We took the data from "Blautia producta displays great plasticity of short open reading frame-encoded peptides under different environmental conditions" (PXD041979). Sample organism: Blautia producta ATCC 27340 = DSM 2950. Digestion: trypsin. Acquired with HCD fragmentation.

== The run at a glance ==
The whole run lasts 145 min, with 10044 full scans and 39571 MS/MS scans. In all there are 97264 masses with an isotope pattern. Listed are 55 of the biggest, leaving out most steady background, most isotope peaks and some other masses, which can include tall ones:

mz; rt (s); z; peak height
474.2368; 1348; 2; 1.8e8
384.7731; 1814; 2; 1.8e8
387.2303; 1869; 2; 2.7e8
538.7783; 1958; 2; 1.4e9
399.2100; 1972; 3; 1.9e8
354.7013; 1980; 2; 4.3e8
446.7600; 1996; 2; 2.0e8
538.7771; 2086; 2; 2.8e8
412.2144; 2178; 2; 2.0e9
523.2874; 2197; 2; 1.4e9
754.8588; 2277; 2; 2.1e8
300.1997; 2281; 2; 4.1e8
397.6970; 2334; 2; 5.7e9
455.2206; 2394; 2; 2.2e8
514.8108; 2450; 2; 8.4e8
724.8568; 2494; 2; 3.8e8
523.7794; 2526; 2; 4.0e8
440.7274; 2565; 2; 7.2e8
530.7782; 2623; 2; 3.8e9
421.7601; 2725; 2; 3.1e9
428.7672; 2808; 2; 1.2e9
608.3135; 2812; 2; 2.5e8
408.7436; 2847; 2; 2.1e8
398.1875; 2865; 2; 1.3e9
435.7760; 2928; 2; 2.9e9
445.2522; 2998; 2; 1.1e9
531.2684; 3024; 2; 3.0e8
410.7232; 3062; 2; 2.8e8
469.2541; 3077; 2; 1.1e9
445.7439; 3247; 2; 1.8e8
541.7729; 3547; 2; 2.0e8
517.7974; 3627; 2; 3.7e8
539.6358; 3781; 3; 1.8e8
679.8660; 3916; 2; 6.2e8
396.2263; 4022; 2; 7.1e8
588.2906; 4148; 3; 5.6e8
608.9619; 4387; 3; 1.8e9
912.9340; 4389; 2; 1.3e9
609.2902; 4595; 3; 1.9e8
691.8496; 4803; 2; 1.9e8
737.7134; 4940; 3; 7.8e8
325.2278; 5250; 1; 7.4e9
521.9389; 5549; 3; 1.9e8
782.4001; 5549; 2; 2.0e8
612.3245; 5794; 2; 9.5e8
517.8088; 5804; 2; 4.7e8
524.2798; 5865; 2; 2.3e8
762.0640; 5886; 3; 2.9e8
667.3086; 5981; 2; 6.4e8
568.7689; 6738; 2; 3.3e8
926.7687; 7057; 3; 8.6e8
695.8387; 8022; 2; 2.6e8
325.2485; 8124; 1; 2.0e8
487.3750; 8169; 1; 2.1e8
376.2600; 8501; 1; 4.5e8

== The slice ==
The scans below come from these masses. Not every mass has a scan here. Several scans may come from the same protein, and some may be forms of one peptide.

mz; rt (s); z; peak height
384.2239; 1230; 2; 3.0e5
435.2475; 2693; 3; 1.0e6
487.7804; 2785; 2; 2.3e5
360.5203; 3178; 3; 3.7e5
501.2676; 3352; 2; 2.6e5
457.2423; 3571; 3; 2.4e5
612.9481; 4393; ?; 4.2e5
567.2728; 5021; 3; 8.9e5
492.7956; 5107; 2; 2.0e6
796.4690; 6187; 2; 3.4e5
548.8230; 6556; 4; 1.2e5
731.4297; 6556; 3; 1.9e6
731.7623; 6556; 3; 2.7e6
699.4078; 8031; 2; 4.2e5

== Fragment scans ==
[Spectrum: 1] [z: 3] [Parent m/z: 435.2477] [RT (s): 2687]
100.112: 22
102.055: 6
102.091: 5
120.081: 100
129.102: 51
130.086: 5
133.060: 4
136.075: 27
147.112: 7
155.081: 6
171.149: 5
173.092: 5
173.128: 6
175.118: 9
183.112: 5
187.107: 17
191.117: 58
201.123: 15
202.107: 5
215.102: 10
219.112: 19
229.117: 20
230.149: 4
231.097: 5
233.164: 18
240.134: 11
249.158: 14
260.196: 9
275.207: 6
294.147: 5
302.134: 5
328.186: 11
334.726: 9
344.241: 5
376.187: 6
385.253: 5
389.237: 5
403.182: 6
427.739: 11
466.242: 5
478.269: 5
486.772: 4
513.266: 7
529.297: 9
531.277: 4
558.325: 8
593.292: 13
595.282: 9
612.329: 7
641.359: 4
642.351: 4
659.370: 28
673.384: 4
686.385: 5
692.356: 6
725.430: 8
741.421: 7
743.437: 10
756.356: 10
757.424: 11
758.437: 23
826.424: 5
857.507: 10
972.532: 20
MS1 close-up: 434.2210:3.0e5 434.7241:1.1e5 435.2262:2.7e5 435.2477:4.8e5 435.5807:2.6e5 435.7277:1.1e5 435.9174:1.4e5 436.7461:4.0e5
Leading candidate: VTGEKTIKADNK
Estimated probability: 0.45
Competing matches: none of these 0.55
Protein: LPXTG-motif cell wall-anchored protein (BLCOC_38800, A0ABZ0UF52), if the peptide is right
Peaks accounted for: E immonium at 102.055, y1-H2O at 129.102, y1-NH3 at 130.086, y1 at 147.112, a2 at 173.128, b2-H2O at 183.112, b2 at 201.123, a3 at 230.149, b3-H2O at 240.134, y3 at 376.187, b8 at 857.507

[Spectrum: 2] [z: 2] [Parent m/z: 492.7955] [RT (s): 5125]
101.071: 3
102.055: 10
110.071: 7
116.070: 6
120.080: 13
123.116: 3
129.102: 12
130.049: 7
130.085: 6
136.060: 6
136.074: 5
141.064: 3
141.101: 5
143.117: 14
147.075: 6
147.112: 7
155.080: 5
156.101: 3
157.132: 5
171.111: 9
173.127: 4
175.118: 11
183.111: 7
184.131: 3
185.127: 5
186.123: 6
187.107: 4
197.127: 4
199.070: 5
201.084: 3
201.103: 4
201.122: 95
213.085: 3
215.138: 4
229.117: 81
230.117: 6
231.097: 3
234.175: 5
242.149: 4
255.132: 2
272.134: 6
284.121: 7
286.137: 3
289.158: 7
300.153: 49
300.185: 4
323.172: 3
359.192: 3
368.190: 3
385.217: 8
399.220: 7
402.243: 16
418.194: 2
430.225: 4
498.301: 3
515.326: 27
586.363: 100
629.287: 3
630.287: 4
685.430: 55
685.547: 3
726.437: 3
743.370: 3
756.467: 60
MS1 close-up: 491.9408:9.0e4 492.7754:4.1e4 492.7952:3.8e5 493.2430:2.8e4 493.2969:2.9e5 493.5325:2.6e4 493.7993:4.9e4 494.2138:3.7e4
Leading candidate: DLAVAILNR
Estimated probability: 0.99
Competing matches: none
Protein: Fumarate hydratase (GXM18_17810, A0ABX6JAN3)
Peaks accounted for: AV-CO internal at 143.117, LA-CO internal at 157.132, AV internal at 171.111, y1 at 175.118, LA internal at 185.127, a2 at 201.122, b2 at 229.117, b2 M+1 at 230.117, AVA internal at 242.149, y2-NH3 at 272.134, y2 at 289.158, b3 at 300.153, y3-NH3 at 385.217, b4 at 399.220, y3 at 402.243, y4-NH3 at 498.301, y4 at 515.326, y5 at 586.363, y6 at 685.430, y7 at 756.467

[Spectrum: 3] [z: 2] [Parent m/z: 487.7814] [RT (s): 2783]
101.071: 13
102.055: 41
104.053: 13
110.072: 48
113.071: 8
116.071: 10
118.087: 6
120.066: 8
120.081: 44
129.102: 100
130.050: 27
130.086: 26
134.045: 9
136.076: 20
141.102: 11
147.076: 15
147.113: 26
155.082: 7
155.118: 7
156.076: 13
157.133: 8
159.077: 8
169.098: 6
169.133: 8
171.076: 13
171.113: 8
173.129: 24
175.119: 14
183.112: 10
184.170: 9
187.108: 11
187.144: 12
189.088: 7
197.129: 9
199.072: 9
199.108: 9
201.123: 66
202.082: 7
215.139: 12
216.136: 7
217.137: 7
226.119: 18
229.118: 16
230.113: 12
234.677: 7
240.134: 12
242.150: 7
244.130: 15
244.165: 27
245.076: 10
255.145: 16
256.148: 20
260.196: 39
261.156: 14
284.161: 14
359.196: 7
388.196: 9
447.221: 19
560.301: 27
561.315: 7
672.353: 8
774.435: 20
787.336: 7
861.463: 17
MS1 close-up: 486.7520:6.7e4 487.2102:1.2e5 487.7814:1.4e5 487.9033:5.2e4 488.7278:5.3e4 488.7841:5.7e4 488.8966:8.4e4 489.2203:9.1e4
Leading candidate: ISTLLADNK
Estimated probability: 0.90
Competing matches: none
Protein: ACT domain-containing protein (GXM18_10010, A0ABX6J6S0)
Peaks accounted for: y1-H2O at 129.102, y1-NH3 at 130.086, y1 at 147.113, a2 at 173.129, b2-H2O at 183.112, b2 at 201.123, y2-NH3 at 244.130, y2 at 261.156, b3-H2O at 284.161, y4 at 447.221, y5 at 560.301, y7 at 774.435, y8 at 861.463

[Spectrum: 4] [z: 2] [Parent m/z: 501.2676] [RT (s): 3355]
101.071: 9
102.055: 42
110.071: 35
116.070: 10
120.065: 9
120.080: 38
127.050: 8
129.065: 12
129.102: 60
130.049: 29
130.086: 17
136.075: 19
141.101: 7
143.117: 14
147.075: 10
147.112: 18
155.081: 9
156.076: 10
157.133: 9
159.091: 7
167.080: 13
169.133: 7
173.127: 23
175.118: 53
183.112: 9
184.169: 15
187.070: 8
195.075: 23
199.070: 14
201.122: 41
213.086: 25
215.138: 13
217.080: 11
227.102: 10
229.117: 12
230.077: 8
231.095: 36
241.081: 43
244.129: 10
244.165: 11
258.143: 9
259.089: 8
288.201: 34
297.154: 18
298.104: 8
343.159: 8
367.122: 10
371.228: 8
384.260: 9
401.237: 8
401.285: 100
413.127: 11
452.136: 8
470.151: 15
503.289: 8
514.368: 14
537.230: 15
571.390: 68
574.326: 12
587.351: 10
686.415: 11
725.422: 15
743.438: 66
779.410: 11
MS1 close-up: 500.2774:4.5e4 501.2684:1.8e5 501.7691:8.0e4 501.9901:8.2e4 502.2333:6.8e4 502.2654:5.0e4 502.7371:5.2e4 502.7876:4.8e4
Leading candidate: EEGDGIIIR
Estimated probability: 0.99
Competing matches: none
Protein: SufD family Fe-S cluster assembly protein (GXM18_28580, A0ABX6JG54)
Peaks accounted for: a1 at 102.055, y1 at 175.118, EG internal at 187.070, GDG internal at 230.077, a2 at 231.095, b2-H2O at 241.081, b2 at 259.089, y2 at 288.201, b3-H2O at 298.104, GDGI internal at 343.159, y3-NH3 at 384.260, y3 at 401.285, b4-H2O at 413.127, b5-H2O at 470.151, y4 at 514.368, y5 at 571.390, y6 at 686.415, y7-H2O at 725.422, y7 at 743.438

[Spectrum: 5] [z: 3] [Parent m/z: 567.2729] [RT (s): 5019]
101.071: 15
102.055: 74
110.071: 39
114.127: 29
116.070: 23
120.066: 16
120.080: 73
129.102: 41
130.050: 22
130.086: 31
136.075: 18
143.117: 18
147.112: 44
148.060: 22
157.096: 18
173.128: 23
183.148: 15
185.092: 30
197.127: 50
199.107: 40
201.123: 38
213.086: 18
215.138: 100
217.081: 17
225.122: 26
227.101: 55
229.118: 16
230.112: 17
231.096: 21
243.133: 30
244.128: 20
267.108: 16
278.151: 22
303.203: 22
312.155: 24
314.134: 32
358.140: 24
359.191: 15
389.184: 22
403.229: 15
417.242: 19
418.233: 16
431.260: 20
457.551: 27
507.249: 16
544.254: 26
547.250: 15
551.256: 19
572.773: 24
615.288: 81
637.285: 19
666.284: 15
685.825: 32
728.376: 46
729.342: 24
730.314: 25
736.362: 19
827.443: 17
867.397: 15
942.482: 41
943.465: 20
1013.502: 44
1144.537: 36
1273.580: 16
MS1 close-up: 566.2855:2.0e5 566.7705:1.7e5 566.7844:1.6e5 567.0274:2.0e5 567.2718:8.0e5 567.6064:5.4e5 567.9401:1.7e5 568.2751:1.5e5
Leading candidate: ELSPEMADVIAHEMK
Estimated probability: 0.99
Competing matches: none
Protein: Glutamine synthetase type III (GXM18_20105, A0ABX6JFQ2)
Peaks accounted for: a1 at 102.055, H immonium at 110.071, y1-H2O at 129.102, y1-NH3 at 130.086, y1 at 147.112, SP-CO internal at 157.096, LS-CO internal at 173.128, SP internal at 185.092, PE-CO internal at 199.107, LS internal at 201.123, a2 at 215.138, b2-H2O at 225.122, PE internal at 227.101, b2 at 243.133, HE internal at 267.108, y2 at 278.151, b3-H2O at 312.155, SPE internal at 314.134, PEM internal at 358.140, y3-H2O at 389.184, y12³⁺ at 457.551, y9²⁺ at 507.249, y4 at 544.254, y10²⁺ at 572.773, y5 at 615.288, y12²⁺ at 685.825, y6 at 728.376, y13²⁺ at 729.342, y7 at 827.443, y8 at 942.482, y9 at 1013.502, y10 at 1144.537, y11 at 1273.580

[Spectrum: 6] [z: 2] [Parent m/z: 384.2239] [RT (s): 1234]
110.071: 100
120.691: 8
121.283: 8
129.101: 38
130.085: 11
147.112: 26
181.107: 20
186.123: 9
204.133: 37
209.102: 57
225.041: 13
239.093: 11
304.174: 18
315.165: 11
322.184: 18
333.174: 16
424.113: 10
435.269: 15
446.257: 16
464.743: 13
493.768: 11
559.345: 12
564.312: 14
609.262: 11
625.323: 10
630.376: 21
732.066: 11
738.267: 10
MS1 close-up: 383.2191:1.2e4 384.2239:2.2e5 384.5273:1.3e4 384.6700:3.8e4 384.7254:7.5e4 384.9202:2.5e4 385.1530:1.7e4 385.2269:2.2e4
Leading candidate: HAILEGK
Estimated probability: 0.99
Competing matches: none
Protein: Glutamine synthetase type III (GXM18_20105, A0ABX6JFQ2)
Peaks accounted for: H immonium at 110.071, y1-H2O at 129.101, y1-NH3 at 130.085, y1 at 147.112, a2 at 181.107, y2-H2O at 186.123, y2 at 204.133, b2 at 209.102, b3-H2O at 304.174, y3-H2O at 315.165, b3 at 322.184, y3 at 333.174, b4 at 435.269, y4 at 446.257, y5 at 559.345, b5 at 564.312, y6 at 630.376

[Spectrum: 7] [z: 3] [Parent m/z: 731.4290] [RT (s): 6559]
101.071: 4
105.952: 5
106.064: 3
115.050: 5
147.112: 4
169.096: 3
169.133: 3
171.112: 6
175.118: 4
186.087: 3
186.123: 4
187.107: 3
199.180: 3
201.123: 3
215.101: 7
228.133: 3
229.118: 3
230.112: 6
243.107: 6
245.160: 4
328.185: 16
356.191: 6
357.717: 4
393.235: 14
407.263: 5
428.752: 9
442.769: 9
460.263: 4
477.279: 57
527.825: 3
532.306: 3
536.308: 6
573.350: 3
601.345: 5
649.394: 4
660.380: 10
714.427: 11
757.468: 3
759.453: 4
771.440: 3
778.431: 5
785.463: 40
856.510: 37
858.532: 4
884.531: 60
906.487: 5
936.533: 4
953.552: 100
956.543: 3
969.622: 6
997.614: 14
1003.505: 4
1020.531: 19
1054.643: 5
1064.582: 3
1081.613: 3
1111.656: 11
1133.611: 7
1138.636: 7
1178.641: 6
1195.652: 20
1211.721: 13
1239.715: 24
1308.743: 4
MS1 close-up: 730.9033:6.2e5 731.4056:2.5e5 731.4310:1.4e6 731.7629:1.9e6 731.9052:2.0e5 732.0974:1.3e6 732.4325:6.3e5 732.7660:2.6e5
Leading candidate: RPAIYLAVIGGQPPVSLWVR
Estimated probability: 0.99
Competing matches: none
Protein: Phage protein (GXM18_17855, A0ABX6JD03)
Peaks accounted for: Q immonium at 101.071, GG internal at 115.050, PA internal at 169.096, AV internal at 171.112, y1 at 175.118, GQ internal at 186.087, VS internal at 187.107, SL internal at 201.123, IGG internal at 228.133, GGQ internal at 243.107, IGGQ internal at 356.191, b6²⁺ at 357.717, b7²⁺ at 393.235, y7²⁺ at 428.752, b8²⁺ at 442.769, y3 at 460.263, y8²⁺ at 477.279, b10²⁺ at 527.825, y9-H2O²⁺ at 532.306, y4 at 573.350, b5 at 601.345, y5 at 660.380, b6 at 714.427, a7 at 757.468, y6 at 759.453, b7 at 785.463, b8 at 884.531, y8-NH3 at 936.533, y8 at 953.552, a9 at 969.622, b9 at 997.614, b10 at 1054.643, y9-NH3 at 1064.582, y9 at 1081.613, b11 at 1111.656, y10 at 1138.636, y11 at 1195.652, a12 at 1211.721, b12 at 1239.715, y12 at 1308.743

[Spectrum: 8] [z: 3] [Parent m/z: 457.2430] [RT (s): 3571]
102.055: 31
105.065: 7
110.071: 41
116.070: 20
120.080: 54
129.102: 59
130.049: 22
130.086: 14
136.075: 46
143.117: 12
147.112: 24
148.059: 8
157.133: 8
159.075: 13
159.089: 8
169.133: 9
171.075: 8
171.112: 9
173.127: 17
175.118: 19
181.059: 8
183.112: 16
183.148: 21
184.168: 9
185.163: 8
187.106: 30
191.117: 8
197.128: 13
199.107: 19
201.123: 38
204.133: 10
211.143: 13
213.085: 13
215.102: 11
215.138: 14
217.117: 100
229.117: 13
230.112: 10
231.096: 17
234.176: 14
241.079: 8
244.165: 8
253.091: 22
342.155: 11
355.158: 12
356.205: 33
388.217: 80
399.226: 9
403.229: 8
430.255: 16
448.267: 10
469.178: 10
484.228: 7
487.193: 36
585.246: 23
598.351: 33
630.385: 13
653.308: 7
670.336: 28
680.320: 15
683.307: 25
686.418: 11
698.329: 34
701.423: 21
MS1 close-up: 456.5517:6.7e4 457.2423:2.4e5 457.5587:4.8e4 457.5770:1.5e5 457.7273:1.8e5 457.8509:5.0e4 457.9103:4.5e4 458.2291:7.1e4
Leading candidate: HDSFITAPLPSGK
Estimated probability: 0.90
Competing matches: none
Protein: Glutamine synthetase type III (GXM18_20105, A0ABX6JFQ2)
Peaks accounted for: H immonium at 110.071, F immonium at 120.080, y1-H2O at 129.102, y1-NH3 at 130.086, y1 at 147.112, y2-NH3 at 187.106, y2 at 204.133, b2 at 253.091, b6-H2O²⁺ at 342.155, y4 at 388.217, b4-H2O at 469.178, b4 at 487.193, y6 at 598.351, b6-H2O at 683.307

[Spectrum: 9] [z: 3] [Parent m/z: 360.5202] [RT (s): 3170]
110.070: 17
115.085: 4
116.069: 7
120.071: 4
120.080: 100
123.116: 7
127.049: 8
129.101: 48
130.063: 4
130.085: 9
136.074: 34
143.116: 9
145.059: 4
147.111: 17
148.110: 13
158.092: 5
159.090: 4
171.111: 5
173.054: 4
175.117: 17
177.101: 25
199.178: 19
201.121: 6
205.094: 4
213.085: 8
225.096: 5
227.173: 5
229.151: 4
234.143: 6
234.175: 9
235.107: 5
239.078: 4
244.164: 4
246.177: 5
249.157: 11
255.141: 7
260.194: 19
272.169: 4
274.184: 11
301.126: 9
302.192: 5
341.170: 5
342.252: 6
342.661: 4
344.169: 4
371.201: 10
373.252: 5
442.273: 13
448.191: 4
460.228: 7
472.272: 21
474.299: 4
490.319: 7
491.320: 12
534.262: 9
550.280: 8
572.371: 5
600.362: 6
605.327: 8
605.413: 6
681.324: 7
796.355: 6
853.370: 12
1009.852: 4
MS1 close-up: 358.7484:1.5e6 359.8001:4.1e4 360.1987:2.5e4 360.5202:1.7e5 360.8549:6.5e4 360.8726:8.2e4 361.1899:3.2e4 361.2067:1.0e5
Leading candidate: LLGDFYHSK
Estimated probability: 0.90
Competing matches: none
Protein: Ribosome-binding ATPase YchF (ychF, A0ABX6JEW1)
Peaks accounted for: H immonium at 110.070, F immonium at 120.080, y1-H2O at 129.101, y1-NH3 at 130.085, Y immonium at 136.074, LG-CO internal at 143.116, GD-CO internal at 145.059, y1 at 147.111, LG internal at 171.111, GD internal at 173.054, y3-H2O²⁺ at 177.101, a2 at 199.178, HS internal at 225.096, b2 at 227.173, y2 at 234.143, YH internal at 301.126, y5²⁺ at 341.170, y3 at 371.201, FYH internal at 448.191, y4 at 534.262, y5 at 681.324, y6 at 796.355, y7 at 853.370

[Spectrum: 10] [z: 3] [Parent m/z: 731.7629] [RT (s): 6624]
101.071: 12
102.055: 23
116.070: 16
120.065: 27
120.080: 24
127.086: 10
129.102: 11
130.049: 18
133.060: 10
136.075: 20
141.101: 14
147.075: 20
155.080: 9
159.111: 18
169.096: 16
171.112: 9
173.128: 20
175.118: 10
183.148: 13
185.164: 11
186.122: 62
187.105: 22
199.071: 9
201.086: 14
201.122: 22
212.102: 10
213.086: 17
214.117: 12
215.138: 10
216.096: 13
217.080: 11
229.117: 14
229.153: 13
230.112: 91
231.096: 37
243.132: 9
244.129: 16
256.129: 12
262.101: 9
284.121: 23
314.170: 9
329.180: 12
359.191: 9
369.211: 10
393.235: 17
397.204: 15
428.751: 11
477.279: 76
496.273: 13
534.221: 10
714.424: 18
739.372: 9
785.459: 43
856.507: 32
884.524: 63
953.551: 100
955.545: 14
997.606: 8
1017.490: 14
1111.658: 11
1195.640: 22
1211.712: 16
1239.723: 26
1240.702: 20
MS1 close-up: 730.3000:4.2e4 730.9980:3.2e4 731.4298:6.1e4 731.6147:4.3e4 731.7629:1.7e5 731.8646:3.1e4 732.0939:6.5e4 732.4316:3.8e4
Leading candidate: RPAIYLAVIGGQPPVSLWVR via the M+1 peak
Estimated probability: 0.90
Competing matches: none
Protein: Phage protein (GXM18_17855, A0ABX6JD03)
Peaks accounted for: Q immonium at 101.071, Y immonium at 136.075, y1 at 175.118, b7²⁺ at 393.235, y7²⁺ at 428.751, y8²⁺ at 477.279, b6 at 714.424, b7 at 785.459, y7 at 856.507, b8 at 884.524, y8 at 953.551, b9 at 997.606, b11 at 1111.658, y11 at 1195.640, a12 at 1211.712, b12 at 1239.723

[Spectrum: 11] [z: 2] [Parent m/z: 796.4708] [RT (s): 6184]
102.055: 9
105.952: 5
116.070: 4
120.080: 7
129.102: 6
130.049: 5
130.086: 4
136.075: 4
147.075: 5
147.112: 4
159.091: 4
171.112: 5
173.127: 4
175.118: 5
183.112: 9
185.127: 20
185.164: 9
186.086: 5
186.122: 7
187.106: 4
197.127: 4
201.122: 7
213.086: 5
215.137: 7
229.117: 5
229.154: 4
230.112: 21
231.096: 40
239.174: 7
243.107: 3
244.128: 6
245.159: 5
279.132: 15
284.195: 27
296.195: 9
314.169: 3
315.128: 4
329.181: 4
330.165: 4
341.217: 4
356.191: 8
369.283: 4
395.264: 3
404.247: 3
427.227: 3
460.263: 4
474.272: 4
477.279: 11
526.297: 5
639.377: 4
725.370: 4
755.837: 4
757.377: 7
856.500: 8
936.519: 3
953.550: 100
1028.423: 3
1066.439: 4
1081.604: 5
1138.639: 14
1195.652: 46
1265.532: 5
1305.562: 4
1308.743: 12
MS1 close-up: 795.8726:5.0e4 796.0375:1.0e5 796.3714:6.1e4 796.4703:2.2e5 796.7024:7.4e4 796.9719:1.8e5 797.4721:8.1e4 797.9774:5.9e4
Relative to scan 7, the neutral mass is about 600.34 Da lighter. The peaks in common include that scan's y1, y3, y8, y8²⁺, y9, y10, y11 and y12. Shifted by that mass: scan 7's b7 to 185.127 (b2 here), b8 to 284.195 (b3 here), b12 to 639.377 (b7 here).
Leading candidate: LAVIGGQPPVSLWVR
Estimated probability: 0.99
Competing matches: none
Protein: Phage protein (GXM18_17855, A0ABX6JD03)
Peaks accounted for: W immonium at 159.091, AV internal at 171.112, SL-CO internal at 173.127, y1 at 175.118, SL-H2O internal at 183.112, b2 at 185.127, GQ internal at 186.086, VS internal at 187.106, PV internal at 197.127, SL internal at 201.122, GGQ internal at 243.107, b3 at 284.195, AVIG internal at 341.217, IGGQ internal at 356.191, y3 at 460.263, y8²⁺ at 477.279, b7 at 639.377, y7 at 856.500, y8-NH3 at 936.519, y8 at 953.550, y9 at 1081.604, y10 at 1138.639, y11 at 1195.652, y12 at 1308.743

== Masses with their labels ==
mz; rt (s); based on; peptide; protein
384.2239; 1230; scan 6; HAILEGK; Glutamine synthetase type III (A0ABX6JFQ2)
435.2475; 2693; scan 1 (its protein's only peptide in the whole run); VTGEKTIKADNK (only a guess); LPXTG-motif cell wall-anchored protein (A0ABZ0UF52), if the peptide is right (rests on one peptide)
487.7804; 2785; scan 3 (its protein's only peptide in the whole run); ISTLLADNK; ACT domain-containing protein (A0ABX6J6S0) (rests on one peptide)
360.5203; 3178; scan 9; LLGDFYHSK; ychF
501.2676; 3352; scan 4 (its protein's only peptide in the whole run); EEGDGIIIR; SufD family Fe-S cluster assembly protein (A0ABX6JG54) (rests on one peptide)
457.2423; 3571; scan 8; HDSFITAPLPSGK; Glutamine synthetase type III (A0ABX6JFQ2)
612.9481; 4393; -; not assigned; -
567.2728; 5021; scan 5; ELSPEMADVIAHEMK; Glutamine synthetase type III (A0ABX6JFQ2)
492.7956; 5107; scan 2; DLAVAILNR; Fumarate hydratase (A0ABX6JAN3)
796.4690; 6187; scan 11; LAVIGGQPPVSLWVR; Phage protein (A0ABX6JD03)
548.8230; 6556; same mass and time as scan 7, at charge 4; RPAIYLAVIGGQPPVSLWVR; Phage protein (A0ABX6JD03)
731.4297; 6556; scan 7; RPAIYLAVIGGQPPVSLWVR; Phage protein (A0ABX6JD03)
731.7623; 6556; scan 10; RPAIYLAVIGGQPPVSLWVR via the M+1 peak; Phage protein (A0ABX6JD03)
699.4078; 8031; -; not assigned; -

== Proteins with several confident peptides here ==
- Scans 5, 6 and 8: 3 peptides of Glutamine synthetase type III (GXM18_20105, A0ABX6JFQ2). These scans cover residues 35-56 and 82-94 of its 704 residues.
- Scans 7, 10 and 11: 2 peptides of Phage protein (GXM18_17855, A0ABX6JD03). These scans cover residues 59-78 of its 84 residues.